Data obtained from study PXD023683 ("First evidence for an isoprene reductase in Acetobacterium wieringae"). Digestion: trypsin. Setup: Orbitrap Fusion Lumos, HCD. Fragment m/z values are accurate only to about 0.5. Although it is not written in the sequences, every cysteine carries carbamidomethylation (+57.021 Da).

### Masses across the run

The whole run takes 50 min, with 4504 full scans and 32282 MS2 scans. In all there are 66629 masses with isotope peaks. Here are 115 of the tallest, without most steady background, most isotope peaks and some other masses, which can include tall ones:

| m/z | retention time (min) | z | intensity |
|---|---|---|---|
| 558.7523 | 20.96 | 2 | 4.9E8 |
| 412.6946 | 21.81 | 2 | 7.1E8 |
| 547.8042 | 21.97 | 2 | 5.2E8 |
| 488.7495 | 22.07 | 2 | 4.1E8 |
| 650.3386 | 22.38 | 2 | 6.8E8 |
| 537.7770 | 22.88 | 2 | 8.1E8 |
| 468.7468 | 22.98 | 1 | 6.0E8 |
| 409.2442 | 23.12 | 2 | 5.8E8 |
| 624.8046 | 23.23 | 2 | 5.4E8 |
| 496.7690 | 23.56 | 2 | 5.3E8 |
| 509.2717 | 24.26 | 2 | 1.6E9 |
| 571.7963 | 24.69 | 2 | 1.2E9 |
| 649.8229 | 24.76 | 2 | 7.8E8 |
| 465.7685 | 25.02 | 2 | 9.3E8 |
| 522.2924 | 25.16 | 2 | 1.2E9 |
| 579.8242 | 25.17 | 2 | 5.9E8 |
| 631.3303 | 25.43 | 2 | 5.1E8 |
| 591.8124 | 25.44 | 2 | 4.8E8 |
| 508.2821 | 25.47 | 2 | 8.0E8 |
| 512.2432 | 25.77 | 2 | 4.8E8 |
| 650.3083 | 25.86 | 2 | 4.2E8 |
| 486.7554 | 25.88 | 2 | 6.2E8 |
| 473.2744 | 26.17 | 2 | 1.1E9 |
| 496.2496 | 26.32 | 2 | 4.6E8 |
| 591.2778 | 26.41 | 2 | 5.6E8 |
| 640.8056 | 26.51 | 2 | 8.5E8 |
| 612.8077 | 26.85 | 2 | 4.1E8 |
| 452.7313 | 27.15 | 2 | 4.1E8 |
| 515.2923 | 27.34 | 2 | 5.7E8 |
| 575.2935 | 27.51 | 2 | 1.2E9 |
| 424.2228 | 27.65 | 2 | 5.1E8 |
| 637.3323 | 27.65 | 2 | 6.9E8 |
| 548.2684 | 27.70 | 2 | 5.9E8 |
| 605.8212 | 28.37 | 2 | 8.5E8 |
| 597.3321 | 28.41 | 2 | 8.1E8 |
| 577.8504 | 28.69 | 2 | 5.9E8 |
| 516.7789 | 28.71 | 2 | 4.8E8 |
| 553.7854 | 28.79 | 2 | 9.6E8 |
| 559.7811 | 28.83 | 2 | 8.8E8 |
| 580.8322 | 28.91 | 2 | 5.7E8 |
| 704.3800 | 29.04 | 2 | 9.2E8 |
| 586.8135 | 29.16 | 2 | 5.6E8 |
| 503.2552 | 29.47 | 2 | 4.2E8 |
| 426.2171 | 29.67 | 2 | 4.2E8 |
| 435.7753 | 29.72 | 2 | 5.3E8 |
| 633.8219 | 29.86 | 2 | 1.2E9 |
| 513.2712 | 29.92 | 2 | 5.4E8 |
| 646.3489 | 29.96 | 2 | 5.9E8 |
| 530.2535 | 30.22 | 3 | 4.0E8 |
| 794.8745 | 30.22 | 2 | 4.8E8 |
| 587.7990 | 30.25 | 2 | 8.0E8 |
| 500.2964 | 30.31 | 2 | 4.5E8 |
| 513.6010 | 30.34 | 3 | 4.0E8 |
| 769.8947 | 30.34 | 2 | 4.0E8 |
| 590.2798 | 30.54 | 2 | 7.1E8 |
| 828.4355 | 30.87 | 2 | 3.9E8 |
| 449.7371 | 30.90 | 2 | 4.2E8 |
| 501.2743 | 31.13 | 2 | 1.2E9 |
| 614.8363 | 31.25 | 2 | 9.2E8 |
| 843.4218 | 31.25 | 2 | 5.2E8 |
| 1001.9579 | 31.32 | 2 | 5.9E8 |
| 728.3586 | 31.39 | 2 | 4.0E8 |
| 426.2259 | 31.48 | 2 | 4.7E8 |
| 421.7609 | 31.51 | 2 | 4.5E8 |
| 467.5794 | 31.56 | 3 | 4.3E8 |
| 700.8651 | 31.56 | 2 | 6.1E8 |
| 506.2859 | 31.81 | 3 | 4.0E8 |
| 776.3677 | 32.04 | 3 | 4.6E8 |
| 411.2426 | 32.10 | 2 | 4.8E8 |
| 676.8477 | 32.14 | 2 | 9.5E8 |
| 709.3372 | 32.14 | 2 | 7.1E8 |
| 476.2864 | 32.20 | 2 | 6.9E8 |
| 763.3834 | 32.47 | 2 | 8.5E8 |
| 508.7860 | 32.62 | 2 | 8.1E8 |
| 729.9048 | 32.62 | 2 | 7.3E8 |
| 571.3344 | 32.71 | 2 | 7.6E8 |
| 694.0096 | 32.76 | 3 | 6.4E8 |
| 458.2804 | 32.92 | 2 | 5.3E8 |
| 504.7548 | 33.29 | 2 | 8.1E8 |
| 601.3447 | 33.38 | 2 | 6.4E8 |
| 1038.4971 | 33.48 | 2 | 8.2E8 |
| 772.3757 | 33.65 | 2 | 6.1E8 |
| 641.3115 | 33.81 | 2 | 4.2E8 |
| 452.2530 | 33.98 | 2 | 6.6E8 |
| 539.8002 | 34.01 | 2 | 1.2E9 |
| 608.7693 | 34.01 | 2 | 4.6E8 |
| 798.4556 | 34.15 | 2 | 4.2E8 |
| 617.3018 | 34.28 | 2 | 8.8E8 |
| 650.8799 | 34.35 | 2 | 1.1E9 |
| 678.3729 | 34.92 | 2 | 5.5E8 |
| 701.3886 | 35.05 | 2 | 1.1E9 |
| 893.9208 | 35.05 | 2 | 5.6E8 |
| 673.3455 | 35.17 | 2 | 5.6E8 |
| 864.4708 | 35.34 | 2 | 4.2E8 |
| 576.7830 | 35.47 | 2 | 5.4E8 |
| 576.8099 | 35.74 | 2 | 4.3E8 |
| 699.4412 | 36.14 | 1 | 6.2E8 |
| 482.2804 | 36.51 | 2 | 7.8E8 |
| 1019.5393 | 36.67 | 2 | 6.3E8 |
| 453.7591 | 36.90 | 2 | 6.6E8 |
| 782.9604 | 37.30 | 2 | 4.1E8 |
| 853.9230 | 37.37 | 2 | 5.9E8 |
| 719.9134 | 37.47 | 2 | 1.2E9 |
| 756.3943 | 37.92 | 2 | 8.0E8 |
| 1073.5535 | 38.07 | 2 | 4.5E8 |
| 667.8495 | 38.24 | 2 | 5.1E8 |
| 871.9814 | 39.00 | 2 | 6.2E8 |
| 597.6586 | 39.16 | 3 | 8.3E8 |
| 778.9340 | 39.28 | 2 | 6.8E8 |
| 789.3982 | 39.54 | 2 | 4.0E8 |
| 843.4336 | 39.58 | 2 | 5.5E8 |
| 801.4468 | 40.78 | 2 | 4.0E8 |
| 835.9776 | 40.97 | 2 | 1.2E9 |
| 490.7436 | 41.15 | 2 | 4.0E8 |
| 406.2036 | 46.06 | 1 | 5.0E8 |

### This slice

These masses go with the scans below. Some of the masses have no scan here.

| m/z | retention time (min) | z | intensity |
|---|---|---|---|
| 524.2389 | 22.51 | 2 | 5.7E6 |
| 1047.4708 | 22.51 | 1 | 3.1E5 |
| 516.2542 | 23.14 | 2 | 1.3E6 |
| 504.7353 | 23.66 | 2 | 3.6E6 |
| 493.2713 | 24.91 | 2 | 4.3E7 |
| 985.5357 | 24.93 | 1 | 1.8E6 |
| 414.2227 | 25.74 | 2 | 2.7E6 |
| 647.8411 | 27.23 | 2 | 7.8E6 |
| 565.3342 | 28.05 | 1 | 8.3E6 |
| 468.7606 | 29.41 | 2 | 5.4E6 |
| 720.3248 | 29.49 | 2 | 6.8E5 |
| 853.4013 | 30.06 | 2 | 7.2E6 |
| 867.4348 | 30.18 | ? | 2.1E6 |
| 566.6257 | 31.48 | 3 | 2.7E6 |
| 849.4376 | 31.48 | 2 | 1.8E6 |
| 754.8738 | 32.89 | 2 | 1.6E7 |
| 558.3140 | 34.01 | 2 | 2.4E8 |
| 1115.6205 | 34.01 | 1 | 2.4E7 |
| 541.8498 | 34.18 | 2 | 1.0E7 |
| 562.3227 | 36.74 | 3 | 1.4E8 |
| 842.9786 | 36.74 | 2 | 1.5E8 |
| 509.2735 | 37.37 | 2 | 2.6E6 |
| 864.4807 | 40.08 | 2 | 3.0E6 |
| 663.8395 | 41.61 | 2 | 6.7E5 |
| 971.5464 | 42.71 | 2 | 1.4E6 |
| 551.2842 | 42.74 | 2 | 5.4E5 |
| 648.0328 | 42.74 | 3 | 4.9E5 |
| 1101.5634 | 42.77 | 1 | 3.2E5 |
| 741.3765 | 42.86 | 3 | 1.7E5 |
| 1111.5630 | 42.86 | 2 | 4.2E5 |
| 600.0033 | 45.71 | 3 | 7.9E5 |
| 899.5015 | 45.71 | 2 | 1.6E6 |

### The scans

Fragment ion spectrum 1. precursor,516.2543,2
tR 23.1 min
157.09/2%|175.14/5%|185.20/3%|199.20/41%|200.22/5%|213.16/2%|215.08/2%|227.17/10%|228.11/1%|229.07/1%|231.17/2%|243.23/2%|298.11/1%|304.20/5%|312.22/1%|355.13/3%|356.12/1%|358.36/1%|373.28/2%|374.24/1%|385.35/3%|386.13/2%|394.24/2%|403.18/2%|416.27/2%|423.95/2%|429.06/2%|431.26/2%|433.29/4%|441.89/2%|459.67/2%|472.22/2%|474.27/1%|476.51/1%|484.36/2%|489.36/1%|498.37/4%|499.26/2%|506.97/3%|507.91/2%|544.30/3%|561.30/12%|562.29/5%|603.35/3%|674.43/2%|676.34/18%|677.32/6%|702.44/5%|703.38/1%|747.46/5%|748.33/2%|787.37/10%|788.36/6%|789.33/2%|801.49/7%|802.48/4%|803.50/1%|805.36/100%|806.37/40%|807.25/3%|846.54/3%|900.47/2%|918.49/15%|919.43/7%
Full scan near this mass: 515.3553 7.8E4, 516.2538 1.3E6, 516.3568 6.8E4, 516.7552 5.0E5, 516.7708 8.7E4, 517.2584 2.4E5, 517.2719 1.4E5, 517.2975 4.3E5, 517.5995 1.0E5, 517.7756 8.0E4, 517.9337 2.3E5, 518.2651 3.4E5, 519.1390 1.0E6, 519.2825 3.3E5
Candidate: LIEDQEER (prob. 99%)
Peaks accounted for:
157.09  y1-H2O
175.14  y1
199.20  a2
227.17  b2
304.20  y2
433.29  y3
544.30  y4-NH3
561.30  y4
562.29  y4 isotope
676.34  y5
677.32  y5 isotope
787.37  y6-H2O
805.36  y6
806.37  y6 isotope
918.49  y7
919.43  y7 isotope

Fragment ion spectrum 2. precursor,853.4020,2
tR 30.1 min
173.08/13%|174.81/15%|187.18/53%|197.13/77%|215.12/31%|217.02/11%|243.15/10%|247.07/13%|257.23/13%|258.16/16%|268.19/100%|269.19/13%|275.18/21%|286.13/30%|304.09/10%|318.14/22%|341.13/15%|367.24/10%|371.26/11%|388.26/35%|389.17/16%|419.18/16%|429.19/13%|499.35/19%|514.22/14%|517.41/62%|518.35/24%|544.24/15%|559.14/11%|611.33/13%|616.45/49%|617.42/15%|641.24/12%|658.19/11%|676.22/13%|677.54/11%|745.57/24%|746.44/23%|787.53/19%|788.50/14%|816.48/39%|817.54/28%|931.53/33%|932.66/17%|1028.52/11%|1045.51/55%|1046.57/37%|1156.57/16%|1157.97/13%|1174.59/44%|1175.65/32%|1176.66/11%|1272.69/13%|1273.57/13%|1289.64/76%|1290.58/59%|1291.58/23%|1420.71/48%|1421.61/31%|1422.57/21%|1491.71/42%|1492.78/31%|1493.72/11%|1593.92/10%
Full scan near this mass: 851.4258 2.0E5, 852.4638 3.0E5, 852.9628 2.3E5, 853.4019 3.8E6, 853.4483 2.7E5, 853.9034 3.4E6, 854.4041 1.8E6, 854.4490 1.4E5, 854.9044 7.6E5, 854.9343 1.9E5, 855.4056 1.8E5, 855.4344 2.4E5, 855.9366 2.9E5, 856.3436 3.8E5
Candidate: ITAMDENDAEVELQK (prob. 99%)
Peaks accounted for:
187.18  a2
197.13  b2-H2O
215.12  b2
257.23  y2-H2O
258.16  a3 or y2-NH3
268.19  b3-H2O
275.18  y2
286.13  b3
371.26  y3-NH3
388.26  y3
499.35  y4-H2O
514.22  b5-H2O
517.41  y4
518.35  y4 isotope
616.45  y5
617.42  y5 isotope
745.57  y6
816.48  y7
931.53  y8
932.66  y8 isotope
1028.52  y9-NH3
1045.51  y9
1046.57  y9 isotope
1156.57  y10-H2O
1174.59  y10
1175.65  y10 isotope
1272.69  y11-NH3
1289.64  y11
1290.58  y11 isotope
1420.71  y12
1421.61  y12 isotope
1491.71  y13
1492.78  y13 isotope

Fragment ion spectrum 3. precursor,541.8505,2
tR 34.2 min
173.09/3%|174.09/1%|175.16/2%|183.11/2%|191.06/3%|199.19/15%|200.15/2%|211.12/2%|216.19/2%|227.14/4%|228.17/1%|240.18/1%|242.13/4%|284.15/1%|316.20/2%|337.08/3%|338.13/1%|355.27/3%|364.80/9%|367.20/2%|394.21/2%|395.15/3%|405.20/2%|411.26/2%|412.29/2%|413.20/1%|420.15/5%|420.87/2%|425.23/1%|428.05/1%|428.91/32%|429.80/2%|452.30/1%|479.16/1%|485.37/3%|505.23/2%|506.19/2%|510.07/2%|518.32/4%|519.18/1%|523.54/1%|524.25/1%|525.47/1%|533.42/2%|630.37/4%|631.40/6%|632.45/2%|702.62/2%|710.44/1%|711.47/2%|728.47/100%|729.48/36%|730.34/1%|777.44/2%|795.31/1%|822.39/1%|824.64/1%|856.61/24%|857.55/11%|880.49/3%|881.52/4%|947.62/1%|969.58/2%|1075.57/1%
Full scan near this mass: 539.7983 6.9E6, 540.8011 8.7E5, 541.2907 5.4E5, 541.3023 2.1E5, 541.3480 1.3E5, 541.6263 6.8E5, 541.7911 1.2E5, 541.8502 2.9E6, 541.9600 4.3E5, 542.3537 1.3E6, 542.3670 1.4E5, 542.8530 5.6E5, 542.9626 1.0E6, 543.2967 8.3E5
Candidate: IIKPIITER (prob. 99%)
Peaks accounted for:
175.16  y1
199.19  a2
227.14  b2
355.27  b3
364.80  y6^2
405.20  y3
428.91  y7^2
485.37  y8^2
518.32  y4
519.18  y4 isotope
631.40  y5
632.45  y5 isotope
728.47  y6
729.48  y6 isotope
856.61  y7
857.55  y7 isotope
969.58  y8

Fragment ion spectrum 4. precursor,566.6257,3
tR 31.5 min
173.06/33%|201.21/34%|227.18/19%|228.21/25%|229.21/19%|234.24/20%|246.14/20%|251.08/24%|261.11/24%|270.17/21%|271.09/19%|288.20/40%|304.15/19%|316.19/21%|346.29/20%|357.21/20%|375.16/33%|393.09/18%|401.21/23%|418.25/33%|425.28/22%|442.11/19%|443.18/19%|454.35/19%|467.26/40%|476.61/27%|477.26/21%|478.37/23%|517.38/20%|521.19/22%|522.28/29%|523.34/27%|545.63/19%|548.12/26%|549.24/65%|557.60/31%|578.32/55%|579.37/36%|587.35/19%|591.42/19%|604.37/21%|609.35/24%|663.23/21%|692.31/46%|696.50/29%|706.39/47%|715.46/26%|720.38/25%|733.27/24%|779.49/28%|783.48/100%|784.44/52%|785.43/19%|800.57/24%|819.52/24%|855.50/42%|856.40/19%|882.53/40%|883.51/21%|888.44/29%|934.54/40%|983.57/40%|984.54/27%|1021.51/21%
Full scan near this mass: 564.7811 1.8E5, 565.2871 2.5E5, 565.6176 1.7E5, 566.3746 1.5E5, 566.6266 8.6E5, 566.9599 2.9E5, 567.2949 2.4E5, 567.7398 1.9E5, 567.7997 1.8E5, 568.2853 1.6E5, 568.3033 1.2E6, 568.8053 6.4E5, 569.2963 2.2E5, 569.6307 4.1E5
Candidate: MNELNLTVSSSPHIR (prob. 99%)
Peaks accounted for:
246.14  b2
288.20  y2
375.16  b3
425.28  y3
442.11  y8^2 or y12^3
522.28  y4
545.63  b10^2
549.24  y10^2
591.42  y5-H2O
609.35  y5
696.50  y6
715.46  b6
783.48  y7
784.44  y7 isotope
882.53  y8
883.51  y8 isotope
983.57  y9

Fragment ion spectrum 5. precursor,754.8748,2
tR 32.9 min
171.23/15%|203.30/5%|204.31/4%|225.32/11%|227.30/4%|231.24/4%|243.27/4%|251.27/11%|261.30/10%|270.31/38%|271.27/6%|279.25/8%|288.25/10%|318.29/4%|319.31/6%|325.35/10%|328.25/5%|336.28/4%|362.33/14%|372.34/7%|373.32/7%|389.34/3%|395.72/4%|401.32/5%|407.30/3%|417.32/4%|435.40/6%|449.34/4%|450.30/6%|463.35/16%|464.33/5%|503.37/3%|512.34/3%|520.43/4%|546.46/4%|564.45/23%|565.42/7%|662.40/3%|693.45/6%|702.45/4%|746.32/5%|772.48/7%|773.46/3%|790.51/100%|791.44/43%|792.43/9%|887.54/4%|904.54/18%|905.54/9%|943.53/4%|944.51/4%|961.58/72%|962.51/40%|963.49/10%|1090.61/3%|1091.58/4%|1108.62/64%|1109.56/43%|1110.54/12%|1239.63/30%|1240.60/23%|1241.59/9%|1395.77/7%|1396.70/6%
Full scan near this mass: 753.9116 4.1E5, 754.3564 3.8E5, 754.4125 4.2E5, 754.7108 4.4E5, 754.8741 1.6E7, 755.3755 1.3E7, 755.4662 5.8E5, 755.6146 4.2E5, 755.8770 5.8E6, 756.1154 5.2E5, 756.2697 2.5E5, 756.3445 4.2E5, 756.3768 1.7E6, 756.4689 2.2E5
Candidate: IGVMFGNPETTTGGK (prob. 99%)
Peaks accounted for:
171.23  b2
243.27  y3-H2O
261.30  y3
270.31  b3
362.33  y4
373.32  a4
395.72  y8^2
401.32  b4
463.35  y5
464.33  y5 isotope
520.43  a5
564.45  y6
565.42  y6 isotope
693.45  y7
702.45  b7-NH3
772.48  y8-H2O
790.51  y8
791.44  y8 isotope
887.54  y9-NH3
904.54  y9
905.54  y9 isotope
943.53  y10-H2O
944.51  y10-NH3
961.58  y10
962.51  y10 isotope
1090.61  y11-H2O
1091.58  y11-NH3
1108.62  y11
1109.56  y11 isotope
1239.63  y12
1240.60  y12 isotope
1395.77  y14
1396.70  y14 isotope

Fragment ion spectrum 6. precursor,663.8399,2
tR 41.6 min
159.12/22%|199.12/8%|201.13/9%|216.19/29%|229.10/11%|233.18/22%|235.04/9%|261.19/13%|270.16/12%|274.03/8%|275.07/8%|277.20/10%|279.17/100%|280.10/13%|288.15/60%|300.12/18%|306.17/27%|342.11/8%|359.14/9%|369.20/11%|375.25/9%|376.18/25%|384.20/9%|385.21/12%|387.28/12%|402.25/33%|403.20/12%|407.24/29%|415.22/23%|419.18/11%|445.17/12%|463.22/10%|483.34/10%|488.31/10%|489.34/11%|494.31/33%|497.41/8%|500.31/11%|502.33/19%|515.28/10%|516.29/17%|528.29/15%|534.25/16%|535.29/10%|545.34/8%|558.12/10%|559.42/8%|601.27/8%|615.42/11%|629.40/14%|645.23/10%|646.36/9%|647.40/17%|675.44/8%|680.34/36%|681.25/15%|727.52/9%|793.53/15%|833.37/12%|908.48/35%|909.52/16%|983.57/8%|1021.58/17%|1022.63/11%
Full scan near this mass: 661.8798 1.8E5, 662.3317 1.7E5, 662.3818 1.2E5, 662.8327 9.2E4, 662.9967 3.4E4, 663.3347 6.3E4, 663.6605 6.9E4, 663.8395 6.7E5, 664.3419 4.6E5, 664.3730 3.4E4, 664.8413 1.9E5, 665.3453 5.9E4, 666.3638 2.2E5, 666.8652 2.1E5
Candidate: ASFLDLWSKPY (prob. 99%)
Peaks accounted for:
261.19  y2-H2O
279.17  y2
288.15  b3-H2O
306.17  b3
407.24  y3
419.18  b4
494.31  y4
516.29  b5-H2O
534.25  b5
629.40  b6-H2O
647.40  b6
680.34  y5
681.25  y5 isotope
793.53  y6
833.37  b7
908.48  y7
909.52  y7 isotope
1021.58  y8
1022.63  y8 isotope

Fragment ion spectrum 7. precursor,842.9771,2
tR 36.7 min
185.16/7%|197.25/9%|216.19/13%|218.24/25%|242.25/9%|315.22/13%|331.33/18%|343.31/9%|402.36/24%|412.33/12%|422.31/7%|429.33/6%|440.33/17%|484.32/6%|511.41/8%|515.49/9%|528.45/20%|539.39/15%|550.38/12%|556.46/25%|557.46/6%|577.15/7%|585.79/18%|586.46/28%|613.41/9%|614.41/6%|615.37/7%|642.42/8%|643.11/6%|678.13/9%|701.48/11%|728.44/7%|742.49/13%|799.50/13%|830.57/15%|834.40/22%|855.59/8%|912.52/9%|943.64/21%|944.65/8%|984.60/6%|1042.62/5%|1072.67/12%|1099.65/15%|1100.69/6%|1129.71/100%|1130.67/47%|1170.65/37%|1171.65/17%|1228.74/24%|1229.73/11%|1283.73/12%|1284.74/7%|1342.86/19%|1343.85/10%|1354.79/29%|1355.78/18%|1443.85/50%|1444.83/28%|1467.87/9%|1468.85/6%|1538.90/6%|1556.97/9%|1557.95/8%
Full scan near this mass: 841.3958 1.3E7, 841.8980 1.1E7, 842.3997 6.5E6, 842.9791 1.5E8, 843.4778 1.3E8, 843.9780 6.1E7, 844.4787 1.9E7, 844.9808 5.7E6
Candidate: KITNVGELEDALALAK (prob. 99%)
Peaks accounted for:
218.24  y2
242.25  b2
315.22  a3
331.33  y3
343.31  b3
402.36  y4
429.33  a4
440.33  b4-NH3
515.49  y5
528.45  a5
539.39  b5-NH3
550.38  b10^2
556.46  b5
557.46  b5 isotope
586.46  y6
613.41  b6
642.42  b12^2
678.13  b13^2
701.48  y7
742.49  b7
830.57  y8
855.59  b8
943.64  y9
944.65  y9 isotope
984.60  b9
1072.67  y10
1099.65  b10
1100.69  b10 isotope
1129.71  y11
1130.67  y11 isotope
1170.65  b11
1171.65  b11 isotope
1228.74  y12
1229.73  y12 isotope
1283.73  b12
1284.74  b12 isotope
1342.86  y13
1343.85  y13 isotope
1354.79  b13
1355.78  b13 isotope
1443.85  y14
1444.83  y14 isotope
1467.87  b14
1468.85  b14 isotope
1556.97  y15
1557.95  y15 isotope

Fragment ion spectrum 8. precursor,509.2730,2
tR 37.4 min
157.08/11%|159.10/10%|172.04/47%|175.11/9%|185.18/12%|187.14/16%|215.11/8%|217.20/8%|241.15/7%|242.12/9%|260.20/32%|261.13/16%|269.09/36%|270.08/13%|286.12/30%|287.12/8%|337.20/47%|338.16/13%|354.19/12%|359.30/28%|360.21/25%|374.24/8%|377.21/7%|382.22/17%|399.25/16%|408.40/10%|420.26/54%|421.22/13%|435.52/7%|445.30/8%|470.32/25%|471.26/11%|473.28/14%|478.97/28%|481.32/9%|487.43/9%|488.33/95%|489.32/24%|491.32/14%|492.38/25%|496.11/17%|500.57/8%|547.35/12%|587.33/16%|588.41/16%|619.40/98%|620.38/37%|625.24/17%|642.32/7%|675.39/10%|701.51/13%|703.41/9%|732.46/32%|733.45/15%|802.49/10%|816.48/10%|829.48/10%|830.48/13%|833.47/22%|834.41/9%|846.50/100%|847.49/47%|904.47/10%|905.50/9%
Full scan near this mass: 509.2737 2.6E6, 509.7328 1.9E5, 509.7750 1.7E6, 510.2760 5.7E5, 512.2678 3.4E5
Candidate: [+43.0058]-QNLMEVIK (prob. 85%) / something unlisted (prob. 15%)
Peaks accounted for:
172.04  b1
260.20  y2
269.09  b2-NH3
286.12  b2
359.30  y3
382.22  b3-NH3
399.25  b3
470.32  y4-H2O
488.33  y4
489.32  y4 isotope
619.40  y5
620.38  y5 isotope
642.32  b5-NH3
732.46  y6
733.45  y6 isotope
829.48  y7-NH3
846.50  y7
847.49  y7 isotope

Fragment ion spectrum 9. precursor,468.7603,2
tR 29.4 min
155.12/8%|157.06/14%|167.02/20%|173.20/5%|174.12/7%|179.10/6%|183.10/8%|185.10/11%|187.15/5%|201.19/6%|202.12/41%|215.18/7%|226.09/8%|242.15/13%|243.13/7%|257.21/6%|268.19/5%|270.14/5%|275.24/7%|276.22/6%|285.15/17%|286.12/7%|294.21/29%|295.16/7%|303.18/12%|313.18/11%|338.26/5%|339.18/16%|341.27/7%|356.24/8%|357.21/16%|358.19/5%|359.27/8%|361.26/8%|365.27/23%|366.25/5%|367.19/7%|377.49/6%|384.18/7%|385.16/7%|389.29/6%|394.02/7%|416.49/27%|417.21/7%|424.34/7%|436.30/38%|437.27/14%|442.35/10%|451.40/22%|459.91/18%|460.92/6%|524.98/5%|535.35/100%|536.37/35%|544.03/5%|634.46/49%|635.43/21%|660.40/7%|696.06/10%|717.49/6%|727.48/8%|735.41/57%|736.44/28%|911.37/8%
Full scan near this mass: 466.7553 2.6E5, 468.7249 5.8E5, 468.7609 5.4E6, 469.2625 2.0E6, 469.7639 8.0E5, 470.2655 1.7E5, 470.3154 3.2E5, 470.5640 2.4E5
Candidate: SNTVVAAFK (prob. 99%)
Peaks accounted for:
174.12  a2
185.10  b2-NH3
202.12  b2
268.19  y5^2
275.24  a3
285.15  b3-H2O
294.21  y2
303.18  b3
359.27  y7-H2O^2
365.27  y3
366.25  y3 isotope
384.18  b4-H2O
385.16  b4-NH3
436.30  y4
437.27  y4 isotope
459.91  prec-H2O^2
535.35  y5
536.37  y5 isotope
634.46  y6
635.43  y6 isotope
717.49  y7-H2O
735.41  y7
736.44  y7 isotope

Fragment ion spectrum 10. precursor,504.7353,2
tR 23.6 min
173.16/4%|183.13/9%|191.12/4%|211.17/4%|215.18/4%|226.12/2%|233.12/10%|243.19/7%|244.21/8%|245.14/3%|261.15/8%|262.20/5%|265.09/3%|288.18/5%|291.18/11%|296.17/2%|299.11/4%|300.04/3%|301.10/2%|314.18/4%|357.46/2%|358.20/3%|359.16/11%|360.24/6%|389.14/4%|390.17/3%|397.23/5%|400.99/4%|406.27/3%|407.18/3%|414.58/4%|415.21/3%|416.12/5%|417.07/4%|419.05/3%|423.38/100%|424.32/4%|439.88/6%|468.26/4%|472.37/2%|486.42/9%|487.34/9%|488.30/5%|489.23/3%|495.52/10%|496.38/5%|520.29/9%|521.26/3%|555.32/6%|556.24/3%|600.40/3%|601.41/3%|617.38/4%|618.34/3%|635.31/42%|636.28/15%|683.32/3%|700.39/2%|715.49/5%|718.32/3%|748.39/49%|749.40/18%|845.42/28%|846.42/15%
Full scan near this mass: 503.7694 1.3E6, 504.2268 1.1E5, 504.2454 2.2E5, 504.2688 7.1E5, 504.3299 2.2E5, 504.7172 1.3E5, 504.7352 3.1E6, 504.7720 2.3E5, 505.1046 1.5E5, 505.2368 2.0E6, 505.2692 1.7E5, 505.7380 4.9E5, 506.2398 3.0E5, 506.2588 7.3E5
Candidate: no confident match

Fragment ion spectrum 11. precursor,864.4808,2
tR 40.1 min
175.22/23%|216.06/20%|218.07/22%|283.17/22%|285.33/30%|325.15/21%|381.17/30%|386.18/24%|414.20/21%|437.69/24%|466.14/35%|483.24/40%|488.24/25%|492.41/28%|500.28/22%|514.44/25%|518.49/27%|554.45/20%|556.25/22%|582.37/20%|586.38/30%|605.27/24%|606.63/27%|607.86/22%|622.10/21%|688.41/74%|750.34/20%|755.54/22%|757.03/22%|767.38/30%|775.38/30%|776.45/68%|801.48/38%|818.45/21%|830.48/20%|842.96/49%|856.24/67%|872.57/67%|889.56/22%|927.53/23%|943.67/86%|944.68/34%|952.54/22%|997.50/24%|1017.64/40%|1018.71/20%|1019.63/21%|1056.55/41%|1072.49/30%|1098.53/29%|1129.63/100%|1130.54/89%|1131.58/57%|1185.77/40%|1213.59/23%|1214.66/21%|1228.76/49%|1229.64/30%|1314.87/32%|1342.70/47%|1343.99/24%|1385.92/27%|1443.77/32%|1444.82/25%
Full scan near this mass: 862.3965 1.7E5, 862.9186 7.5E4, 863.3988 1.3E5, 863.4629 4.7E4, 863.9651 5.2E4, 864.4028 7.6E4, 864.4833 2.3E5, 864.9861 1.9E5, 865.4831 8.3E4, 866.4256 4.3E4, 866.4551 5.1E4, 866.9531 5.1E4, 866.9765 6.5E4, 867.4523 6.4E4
Compared with scan 7, this peptide measures about 43.01 Da heavier. The peaks in common include scan 7's y6, y8, y9, y10, y11, y12, y13 and y14. Shifted by that mass: that scan's b2 to 285.33, b3 to 386.18, b11 to 1213.59.
Candidate: [+43.0058]-KITNVGELEDALALAK (prob. 80%) / something unlisted (prob. 20%)
Peaks accounted for:
218.07  y2
285.33  b2
386.18  b3
483.24  b4-NH3
500.28  b4
514.44  b9^2
582.37  b5-NH3
586.38  y6
767.38  b7-H2O
830.48  y8
943.67  y9
944.68  y9 isotope
1072.49  y10
1129.63  y11
1130.54  y11 isotope
1213.59  b11
1214.66  b11 isotope
1228.76  y12
1229.64  y12 isotope
1342.70  y13
1443.77  y14
1444.82  y14 isotope

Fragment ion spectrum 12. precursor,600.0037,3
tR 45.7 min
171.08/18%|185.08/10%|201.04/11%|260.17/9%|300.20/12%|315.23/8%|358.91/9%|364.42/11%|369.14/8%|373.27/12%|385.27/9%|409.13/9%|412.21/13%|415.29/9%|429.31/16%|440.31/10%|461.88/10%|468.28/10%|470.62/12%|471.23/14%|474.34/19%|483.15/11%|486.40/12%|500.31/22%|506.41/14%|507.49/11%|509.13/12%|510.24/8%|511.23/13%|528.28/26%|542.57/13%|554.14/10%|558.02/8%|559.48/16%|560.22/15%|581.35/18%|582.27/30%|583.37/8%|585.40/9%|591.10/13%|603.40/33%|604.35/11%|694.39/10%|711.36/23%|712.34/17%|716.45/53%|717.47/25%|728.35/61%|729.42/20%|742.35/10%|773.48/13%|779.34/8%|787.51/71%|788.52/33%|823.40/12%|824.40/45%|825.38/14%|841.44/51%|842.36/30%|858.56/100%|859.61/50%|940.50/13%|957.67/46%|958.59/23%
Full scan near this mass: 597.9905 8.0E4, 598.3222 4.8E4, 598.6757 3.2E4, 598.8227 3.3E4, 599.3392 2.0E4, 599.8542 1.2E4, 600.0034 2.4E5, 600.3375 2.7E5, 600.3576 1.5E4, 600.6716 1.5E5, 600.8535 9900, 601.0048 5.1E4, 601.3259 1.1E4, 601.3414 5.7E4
Candidate: VAENNAEIVAALETLIK (prob. 99%)
Peaks accounted for:
171.08  b2
260.17  y2
300.20  b3
358.91  y6^2
373.27  y3
461.88  b9-H2O^2
474.34  y4
500.31  a5
506.41  b10^2
511.23  b5-NH3
528.28  b5
582.27  b6-NH3
583.37  b6-NH3 isotope
585.40  y5-H2O
603.40  y5
604.35  y5 isotope
711.36  b7-NH3
716.45  y6
717.47  y6 isotope
728.35  b7
729.42  b7 isotope
787.51  y7
788.52  y7 isotope
823.40  b8-H2O
841.44  b8
842.36  b8 isotope
858.56  y8
859.61  y8 isotope
940.50  b9
957.67  y9
958.59  y9 isotope

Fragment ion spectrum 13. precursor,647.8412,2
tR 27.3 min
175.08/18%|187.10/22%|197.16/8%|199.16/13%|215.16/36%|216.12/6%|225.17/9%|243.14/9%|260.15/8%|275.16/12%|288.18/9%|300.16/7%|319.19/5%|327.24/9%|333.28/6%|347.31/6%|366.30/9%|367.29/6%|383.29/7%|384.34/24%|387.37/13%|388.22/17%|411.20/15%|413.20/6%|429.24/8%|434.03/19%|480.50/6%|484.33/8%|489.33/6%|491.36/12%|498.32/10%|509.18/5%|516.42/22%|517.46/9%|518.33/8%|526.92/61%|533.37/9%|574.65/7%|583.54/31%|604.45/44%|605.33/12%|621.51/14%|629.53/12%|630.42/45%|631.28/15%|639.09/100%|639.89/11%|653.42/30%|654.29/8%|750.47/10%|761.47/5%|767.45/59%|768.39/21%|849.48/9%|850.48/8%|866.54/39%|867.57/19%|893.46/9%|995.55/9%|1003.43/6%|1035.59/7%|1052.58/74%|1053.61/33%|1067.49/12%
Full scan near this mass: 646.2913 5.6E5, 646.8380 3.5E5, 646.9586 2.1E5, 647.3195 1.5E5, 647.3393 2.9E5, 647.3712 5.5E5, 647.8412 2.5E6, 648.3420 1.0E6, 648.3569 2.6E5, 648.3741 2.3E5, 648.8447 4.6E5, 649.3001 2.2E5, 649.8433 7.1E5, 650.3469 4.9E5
Candidate: ELGEVNHEVLR (prob. 99%)
Peaks accounted for:
175.08  y1
215.16  a2
225.17  b2-H2O
243.14  b2
288.18  y2
300.16  b3
327.24  y5^2
384.34  y6^2
387.37  y3
411.20  b4-H2O
429.24  b4
434.03  y7^2
489.33  y8-H2O^2
498.32  y4-H2O or y8^2
516.42  y4
517.46  y4 isotope
526.92  y9^2
583.54  y10^2
639.09  prec-H2O^2
653.42  y5
654.29  y5 isotope
750.47  y6-NH3
761.47  b7-H2O
767.45  y6
768.39  y6 isotope
849.48  y7-NH3
866.54  y7
867.57  y7 isotope
995.55  y8
1035.59  y9-NH3
1052.58  y9
1053.61  y9 isotope

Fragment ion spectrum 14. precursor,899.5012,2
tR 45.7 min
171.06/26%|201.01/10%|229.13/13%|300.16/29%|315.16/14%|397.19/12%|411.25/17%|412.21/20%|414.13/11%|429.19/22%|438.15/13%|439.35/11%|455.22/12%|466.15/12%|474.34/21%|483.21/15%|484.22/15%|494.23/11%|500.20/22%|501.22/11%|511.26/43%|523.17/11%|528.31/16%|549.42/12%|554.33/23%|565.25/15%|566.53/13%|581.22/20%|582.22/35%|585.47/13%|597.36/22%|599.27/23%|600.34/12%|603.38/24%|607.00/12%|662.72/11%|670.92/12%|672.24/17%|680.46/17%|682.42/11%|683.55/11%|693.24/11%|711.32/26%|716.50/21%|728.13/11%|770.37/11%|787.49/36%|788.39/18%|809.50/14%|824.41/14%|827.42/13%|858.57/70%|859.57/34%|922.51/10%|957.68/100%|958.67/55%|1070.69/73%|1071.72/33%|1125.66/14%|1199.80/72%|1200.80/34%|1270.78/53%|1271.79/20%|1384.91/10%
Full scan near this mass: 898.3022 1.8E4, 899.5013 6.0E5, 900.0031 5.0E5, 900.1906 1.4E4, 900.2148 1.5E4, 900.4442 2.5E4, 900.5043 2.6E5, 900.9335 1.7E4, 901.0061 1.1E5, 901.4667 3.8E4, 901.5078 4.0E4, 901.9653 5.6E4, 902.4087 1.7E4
Same neutral mass as scan 12, at another charge and at about the same time. Recurring here: scan 12's b3, b5, y4, y5, y6, y7, y8 and y9.
Candidate: VAENNAEIVAALETLIK (prob. 99%)
Peaks accounted for:
171.06  b2
300.16  b3
397.19  b4-NH3
414.13  b4
474.34  y4
500.20  a5
511.26  b5-NH3
528.31  b5
581.22  b6-H2O
582.22  b6-NH3
599.27  b6
603.38  y5
711.32  b7-NH3
716.50  y6
787.49  y7
788.39  y7 isotope
824.41  b8-NH3
858.57  y8
859.57  y8 isotope
922.51  b9-H2O
957.68  y9
958.67  y9 isotope
1070.69  y10
1071.72  y10 isotope
1199.80  y11
1200.80  y11 isotope
1270.78  y12
1271.79  y12 isotope
1384.91  y13

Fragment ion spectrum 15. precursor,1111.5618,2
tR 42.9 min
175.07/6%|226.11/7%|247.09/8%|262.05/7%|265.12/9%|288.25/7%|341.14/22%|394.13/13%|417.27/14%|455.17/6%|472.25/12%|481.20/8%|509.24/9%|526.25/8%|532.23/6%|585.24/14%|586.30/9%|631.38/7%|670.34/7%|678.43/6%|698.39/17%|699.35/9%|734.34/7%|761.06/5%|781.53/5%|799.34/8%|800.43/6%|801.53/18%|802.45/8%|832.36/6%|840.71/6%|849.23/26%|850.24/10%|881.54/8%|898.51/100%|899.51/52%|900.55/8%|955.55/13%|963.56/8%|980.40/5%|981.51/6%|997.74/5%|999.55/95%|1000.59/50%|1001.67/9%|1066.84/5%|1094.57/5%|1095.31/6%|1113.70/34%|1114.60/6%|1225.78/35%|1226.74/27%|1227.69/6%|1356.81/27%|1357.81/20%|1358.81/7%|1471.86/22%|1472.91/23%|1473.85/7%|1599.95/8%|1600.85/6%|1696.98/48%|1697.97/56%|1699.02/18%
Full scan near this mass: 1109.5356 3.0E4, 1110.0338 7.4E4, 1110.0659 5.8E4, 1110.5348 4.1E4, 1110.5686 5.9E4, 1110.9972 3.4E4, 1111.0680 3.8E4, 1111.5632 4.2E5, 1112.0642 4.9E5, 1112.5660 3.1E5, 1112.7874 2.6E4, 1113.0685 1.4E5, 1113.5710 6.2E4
Candidate: YTFNPQDMLITPGIVDEIR (prob. 99%)
Peaks accounted for:
175.07  y1
247.09  b2-H2O
265.12  b2
288.25  y2
394.13  b3-H2O
417.27  y3
509.24  b4-NH3
526.25  b4
532.23  y4
631.38  y5
734.34  b6-NH3
801.53  y7
802.45  y7 isotope
849.23  y15^2
881.54  y8-NH3
898.51  y8
899.51  y8 isotope
980.40  b8-NH3
981.51  y9-H2O
999.55  y9
1000.59  y9 isotope
1094.57  y10-H2O
1225.78  y11
1226.74  y11 isotope
1356.81  y12
1357.81  y12 isotope
1471.86  y13
1472.91  y13 isotope
1599.95  y14
1600.85  y14 isotope
1696.98  y15
1697.97  y15 isotope

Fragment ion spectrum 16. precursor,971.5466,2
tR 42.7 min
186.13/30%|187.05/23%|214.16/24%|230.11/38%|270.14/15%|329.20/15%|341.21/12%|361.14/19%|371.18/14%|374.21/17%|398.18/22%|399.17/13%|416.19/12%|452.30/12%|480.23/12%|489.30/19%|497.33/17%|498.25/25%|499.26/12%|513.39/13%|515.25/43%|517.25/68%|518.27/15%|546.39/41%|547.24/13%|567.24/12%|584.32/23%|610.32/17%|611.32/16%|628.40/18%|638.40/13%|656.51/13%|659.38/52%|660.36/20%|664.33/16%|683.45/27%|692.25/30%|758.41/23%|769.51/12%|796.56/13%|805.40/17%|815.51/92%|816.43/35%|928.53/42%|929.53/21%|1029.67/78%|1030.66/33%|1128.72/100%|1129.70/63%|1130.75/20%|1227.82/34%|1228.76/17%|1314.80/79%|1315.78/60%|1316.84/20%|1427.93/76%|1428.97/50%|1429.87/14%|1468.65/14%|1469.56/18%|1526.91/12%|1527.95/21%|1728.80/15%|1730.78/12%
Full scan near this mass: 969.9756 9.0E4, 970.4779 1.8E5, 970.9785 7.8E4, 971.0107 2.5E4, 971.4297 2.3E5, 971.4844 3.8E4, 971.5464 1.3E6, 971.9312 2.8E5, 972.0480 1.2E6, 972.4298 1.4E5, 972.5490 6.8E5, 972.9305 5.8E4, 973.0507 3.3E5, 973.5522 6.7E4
Candidate: GETQVLSVVTLGVLGDVQK (prob. 99%)
Peaks accounted for:
270.14  b3-H2O
374.21  y3
398.18  b4-H2O
416.19  b4
489.30  y4
497.33  b5-H2O
498.25  b5-NH3
515.25  b5
546.39  y5
547.24  y5 isotope
610.32  b6-H2O
628.40  b6
659.38  y6
660.36  y6 isotope
758.41  y7
796.56  b8-H2O
815.51  y8
816.43  y8 isotope
928.53  y9
929.53  y9 isotope
1029.67  y10
1030.66  y10 isotope
1128.72  y11
1129.70  y11 isotope
1227.82  y12
1228.76  y12 isotope
1314.80  y13
1315.78  y13 isotope
1427.93  y14
1428.97  y14 isotope
1526.91  y15

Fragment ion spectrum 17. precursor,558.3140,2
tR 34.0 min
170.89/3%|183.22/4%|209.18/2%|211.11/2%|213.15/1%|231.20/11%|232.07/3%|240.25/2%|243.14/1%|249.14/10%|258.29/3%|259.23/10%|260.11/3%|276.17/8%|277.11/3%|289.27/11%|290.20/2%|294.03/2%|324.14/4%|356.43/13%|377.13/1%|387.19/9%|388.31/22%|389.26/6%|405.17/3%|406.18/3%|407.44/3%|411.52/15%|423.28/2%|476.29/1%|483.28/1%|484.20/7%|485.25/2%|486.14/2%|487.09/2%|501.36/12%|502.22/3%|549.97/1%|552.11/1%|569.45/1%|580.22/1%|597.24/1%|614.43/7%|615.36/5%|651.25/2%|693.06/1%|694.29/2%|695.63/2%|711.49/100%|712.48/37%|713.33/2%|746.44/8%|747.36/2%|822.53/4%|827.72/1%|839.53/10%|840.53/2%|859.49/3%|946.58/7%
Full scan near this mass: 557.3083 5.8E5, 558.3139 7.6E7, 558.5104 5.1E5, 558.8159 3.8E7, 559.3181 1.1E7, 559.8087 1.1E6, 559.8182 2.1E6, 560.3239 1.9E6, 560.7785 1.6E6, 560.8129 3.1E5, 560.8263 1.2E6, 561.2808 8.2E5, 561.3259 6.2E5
Candidate: EFQPLIVGGR (prob. 99%)
Peaks accounted for:
249.14  a2
259.23  b2-H2O
277.11  b2
289.27  y3
356.43  y7^2
387.19  b3-H2O
388.31  y4
389.26  y4 isotope
405.17  b3
484.20  b4-H2O
501.36  y5
614.43  y6
615.36  b5
711.49  y7
712.48  y7 isotope
822.53  y8-NH3
839.53  y8
840.53  y8 isotope

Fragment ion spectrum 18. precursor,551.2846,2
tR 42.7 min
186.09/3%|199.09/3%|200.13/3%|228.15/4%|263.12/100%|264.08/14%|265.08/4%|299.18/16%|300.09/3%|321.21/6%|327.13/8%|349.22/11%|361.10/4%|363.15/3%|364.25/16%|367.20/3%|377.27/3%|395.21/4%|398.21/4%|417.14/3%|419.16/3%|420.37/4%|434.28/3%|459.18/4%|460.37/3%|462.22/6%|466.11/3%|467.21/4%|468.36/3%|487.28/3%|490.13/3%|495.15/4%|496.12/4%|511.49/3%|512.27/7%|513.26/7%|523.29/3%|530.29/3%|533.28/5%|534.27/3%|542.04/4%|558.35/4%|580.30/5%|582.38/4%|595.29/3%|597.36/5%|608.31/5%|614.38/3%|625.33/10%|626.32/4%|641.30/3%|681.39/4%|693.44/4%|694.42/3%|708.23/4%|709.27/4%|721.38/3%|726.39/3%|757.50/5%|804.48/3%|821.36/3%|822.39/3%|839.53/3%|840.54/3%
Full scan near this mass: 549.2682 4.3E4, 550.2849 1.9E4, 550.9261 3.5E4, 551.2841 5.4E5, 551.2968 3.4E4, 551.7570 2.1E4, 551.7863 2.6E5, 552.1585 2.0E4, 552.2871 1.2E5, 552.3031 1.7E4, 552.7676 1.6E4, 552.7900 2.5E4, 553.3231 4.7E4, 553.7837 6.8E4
Candidate: YYANILTPF (prob. 99%)
Peaks accounted for:
263.12  y2
299.18  a2
327.13  b2
364.25  y3
398.21  b3
512.27  b4
608.31  b5-NH3
625.33  b5
626.32  b5 isotope
721.38  b6-NH3
757.50  y7-H2O
822.39  b7-NH3
839.53  b7

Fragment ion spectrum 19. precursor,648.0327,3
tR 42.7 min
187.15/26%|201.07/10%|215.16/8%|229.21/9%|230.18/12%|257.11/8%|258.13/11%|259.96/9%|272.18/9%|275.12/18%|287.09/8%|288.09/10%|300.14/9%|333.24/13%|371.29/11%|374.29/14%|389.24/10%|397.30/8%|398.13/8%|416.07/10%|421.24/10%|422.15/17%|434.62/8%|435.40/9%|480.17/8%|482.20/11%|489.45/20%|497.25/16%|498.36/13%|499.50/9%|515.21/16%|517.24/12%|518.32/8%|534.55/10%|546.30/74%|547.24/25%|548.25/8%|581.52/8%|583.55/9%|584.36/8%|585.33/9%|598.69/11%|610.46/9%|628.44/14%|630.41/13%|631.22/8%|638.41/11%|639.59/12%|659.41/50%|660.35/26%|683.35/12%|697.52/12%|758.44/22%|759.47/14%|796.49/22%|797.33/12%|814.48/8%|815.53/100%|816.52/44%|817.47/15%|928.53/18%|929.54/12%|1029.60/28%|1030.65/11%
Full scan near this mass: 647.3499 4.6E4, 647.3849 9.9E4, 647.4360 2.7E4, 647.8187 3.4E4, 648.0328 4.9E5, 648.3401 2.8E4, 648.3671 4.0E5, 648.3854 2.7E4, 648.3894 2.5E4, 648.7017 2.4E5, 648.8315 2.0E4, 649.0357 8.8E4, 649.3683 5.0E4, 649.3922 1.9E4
Same neutral mass as scan 16, in a different charge state and at about the same time. Shared peaks include scan 16's b6, y3, y5, y6, y7, y8, y9 and y10.
Candidate: GETQVLSVVTLGVLGDVQK (prob. 99%)
Peaks accounted for:
187.15  b2
257.11  y2-H2O
258.13  y2-NH3 or b5^2
275.12  y2
288.09  b3
374.29  y3
398.13  b4-H2O
497.25  b5-H2O
515.21  b5 or y10^2
546.30  y5
547.24  y5 isotope
628.44  b6
659.41  y6
660.35  y6 isotope
758.44  y7
759.47  y7 isotope
796.49  b8-H2O
797.33  b8-H2O isotope
814.48  b8
815.53  y8
816.52  y8 isotope
928.53  y9
929.54  y9 isotope
1029.60  y10
1030.65  y10 isotope

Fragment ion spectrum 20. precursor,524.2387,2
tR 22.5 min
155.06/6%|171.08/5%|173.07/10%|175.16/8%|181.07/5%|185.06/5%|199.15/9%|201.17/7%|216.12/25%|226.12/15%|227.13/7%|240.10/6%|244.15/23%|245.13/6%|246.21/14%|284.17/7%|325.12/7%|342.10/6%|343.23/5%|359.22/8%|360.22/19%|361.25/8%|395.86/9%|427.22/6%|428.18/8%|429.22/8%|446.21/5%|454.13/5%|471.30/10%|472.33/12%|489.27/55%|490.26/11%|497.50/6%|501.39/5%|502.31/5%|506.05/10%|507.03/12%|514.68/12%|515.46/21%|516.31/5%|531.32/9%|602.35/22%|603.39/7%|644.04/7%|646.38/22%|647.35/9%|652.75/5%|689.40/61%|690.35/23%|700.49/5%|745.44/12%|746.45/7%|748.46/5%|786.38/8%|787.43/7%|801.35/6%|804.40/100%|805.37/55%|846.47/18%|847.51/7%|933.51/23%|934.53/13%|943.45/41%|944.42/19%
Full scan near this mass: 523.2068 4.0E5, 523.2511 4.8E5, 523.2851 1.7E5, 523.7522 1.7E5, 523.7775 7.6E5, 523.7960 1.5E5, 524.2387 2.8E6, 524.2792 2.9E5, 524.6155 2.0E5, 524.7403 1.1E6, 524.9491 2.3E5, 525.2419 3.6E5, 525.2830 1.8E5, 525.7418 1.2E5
Candidate: NEDSIENAR (prob. 99%)
Peaks accounted for:
175.16  y1
216.12  a2
226.12  b2-H2O
244.15  b2
246.21  y2
342.10  b3-NH3
359.22  b3
360.22  y3
428.18  b4-H2O
446.21  b4
471.30  y4-H2O
489.27  y4
490.26  y4 isotope
515.46  prec-H2O^2
602.35  y5
603.39  y5 isotope
689.40  y6
690.35  y6 isotope
786.38  y7-H2O
804.40  y7
805.37  y7 isotope
933.51  y8
934.53  y8 isotope

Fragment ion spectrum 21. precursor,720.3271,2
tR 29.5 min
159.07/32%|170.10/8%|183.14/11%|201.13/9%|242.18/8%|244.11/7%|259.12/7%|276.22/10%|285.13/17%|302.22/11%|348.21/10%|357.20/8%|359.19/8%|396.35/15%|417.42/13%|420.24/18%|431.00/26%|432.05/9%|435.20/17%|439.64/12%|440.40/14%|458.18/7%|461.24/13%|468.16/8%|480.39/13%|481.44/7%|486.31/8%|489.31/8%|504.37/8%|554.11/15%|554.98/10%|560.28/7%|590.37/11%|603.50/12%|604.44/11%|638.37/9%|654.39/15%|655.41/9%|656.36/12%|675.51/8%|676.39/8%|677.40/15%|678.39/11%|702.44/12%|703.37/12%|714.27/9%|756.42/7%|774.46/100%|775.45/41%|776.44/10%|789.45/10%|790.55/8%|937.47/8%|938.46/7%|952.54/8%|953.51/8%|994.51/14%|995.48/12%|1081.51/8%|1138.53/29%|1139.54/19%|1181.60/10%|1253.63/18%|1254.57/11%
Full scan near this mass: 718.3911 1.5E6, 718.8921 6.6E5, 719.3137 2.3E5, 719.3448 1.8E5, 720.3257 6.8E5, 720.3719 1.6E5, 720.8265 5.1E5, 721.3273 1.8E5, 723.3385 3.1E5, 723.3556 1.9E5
Candidate: WDGSGYPSGLSGEK (prob. 99%)
Peaks accounted for:
259.12  y2-NH3
276.22  y2
302.22  b2
359.19  b3
420.24  y4
590.37  y6
638.37  a6
677.40  y7
756.42  y8-H2O
774.46  y8
775.45  y8 isotope
937.47  y9
994.51  y10
1081.51  y11
1138.53  y12
1139.54  y12 isotope
1253.63  y13
1254.57  y13 isotope

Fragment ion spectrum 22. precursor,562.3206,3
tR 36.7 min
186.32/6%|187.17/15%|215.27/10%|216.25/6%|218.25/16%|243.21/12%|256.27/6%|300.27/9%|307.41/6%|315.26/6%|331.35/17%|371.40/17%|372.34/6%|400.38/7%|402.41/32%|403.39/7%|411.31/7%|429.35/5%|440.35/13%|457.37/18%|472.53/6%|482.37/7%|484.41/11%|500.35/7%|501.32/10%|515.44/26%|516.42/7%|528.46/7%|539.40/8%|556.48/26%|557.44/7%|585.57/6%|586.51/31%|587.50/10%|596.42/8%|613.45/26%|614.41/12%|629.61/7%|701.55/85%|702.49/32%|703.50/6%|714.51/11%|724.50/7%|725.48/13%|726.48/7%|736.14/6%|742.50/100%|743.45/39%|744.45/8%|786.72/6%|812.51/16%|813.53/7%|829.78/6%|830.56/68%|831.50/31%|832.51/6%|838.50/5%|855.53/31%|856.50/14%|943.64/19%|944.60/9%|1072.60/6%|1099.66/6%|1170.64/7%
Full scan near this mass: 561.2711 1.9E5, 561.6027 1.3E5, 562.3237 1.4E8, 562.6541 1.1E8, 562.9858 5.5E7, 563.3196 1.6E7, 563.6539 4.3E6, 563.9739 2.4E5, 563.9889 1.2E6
The same neutral mass as scan 7, in a different charge state and at about the same time. The peaks in common include scan 7's y3, y4, y5, y6, y7, y8, y9 and y10.
Candidate: KITNVGELEDALALAK (prob. 99%)
Peaks accounted for:
218.25  y2
307.41  b6^2
315.26  a3
331.35  y3
402.41  y4
403.39  y4 isotope
429.35  a4
440.35  b4-NH3
457.37  b4
472.53  y9^2
515.44  y5
516.42  y5 isotope
539.40  b5-NH3
556.48  b5
557.44  b5 isotope
586.51  y6
587.50  y6 isotope
596.42  b6-NH3
613.45  b6
614.41  b6 isotope
701.55  y7
702.49  y7 isotope
714.51  a7
724.50  b7-H2O
725.48  b7-NH3 or b14-H2O^2
742.50  b7
743.45  b7 isotope
812.51  y8-H2O
830.56  y8
831.50  y8 isotope
855.53  b8
856.50  b8 isotope
943.64  y9
944.60  y9 isotope
1072.60  y10
1099.66  b10
1170.64  b11

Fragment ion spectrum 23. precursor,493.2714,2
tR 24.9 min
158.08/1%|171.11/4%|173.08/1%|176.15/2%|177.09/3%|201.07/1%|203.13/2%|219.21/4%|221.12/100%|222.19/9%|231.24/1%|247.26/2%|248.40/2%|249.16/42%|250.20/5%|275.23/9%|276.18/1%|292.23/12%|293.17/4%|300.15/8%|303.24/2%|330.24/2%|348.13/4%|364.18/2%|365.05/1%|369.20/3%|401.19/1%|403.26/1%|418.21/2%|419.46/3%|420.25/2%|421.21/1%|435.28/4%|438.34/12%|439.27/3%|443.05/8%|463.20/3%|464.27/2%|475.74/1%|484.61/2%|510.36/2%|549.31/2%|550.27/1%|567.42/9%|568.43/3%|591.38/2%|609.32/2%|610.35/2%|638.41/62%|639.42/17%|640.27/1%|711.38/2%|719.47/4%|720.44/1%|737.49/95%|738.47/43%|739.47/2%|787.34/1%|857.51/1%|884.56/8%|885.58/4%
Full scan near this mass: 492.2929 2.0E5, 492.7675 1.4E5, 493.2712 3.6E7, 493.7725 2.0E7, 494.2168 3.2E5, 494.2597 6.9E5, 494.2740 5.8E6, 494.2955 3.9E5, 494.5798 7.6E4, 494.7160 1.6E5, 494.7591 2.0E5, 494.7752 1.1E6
Candidate: TFVAEYKK (prob. 99%)
Peaks accounted for:
221.12  a2
249.16  b2
275.23  y2
348.13  b3
369.20  y6^2
438.34  y3
439.27  y3 isotope
443.05  y7^2
549.31  y4-H2O
567.42  y4
568.43  y4 isotope
638.41  y5
639.42  y5 isotope
719.47  y6-H2O
737.49  y6
738.47  y6 isotope
884.56  y7
885.58  y7 isotope

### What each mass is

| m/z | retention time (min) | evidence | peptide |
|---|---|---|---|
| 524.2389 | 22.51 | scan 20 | NEDSIENAR |
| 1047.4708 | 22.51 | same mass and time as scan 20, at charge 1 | NEDSIENAR |
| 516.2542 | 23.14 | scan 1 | LIEDQEER |
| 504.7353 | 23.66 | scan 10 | no label |
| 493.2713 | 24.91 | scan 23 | TFVAEYKK |
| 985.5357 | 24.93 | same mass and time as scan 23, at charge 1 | TFVAEYKK |
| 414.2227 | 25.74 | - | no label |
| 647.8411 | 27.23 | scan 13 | ELGEVNHEVLR |
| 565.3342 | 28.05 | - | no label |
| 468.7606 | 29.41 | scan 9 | SNTVVAAFK |
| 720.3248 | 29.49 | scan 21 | WDGSGYPSGLSGEK |
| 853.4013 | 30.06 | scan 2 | ITAMDENDAEVELQK |
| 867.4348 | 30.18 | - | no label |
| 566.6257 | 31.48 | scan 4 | MNELNLTVSSSPHIR |
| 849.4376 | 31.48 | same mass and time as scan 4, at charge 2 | MNELNLTVSSSPHIR |
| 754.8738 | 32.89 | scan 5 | IGVMFGNPETTTGGK |
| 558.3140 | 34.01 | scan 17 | EFQPLIVGGR |
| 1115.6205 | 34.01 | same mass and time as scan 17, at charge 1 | EFQPLIVGGR |
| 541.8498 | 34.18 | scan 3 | IIKPIITER |
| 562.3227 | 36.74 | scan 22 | KITNVGELEDALALAK |
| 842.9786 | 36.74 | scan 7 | KITNVGELEDALALAK |
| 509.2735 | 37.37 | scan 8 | [+43.0058]-QNLMEVIK |
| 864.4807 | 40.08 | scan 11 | [+43.0058]-KITNVGELEDALALAK (uncertain) |
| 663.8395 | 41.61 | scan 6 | ASFLDLWSKPY |
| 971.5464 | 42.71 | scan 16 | GETQVLSVVTLGVLGDVQK |
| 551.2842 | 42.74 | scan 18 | YYANILTPF |
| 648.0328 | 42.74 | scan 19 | GETQVLSVVTLGVLGDVQK |
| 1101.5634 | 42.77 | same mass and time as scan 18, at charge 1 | YYANILTPF |
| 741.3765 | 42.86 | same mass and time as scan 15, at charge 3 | YTFNPQDMLITPGIVDEIR |
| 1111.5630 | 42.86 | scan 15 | YTFNPQDMLITPGIVDEIR |
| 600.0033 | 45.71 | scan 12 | VAENNAEIVAALETLIK |
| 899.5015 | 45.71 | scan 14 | VAENNAEIVAALETLIK |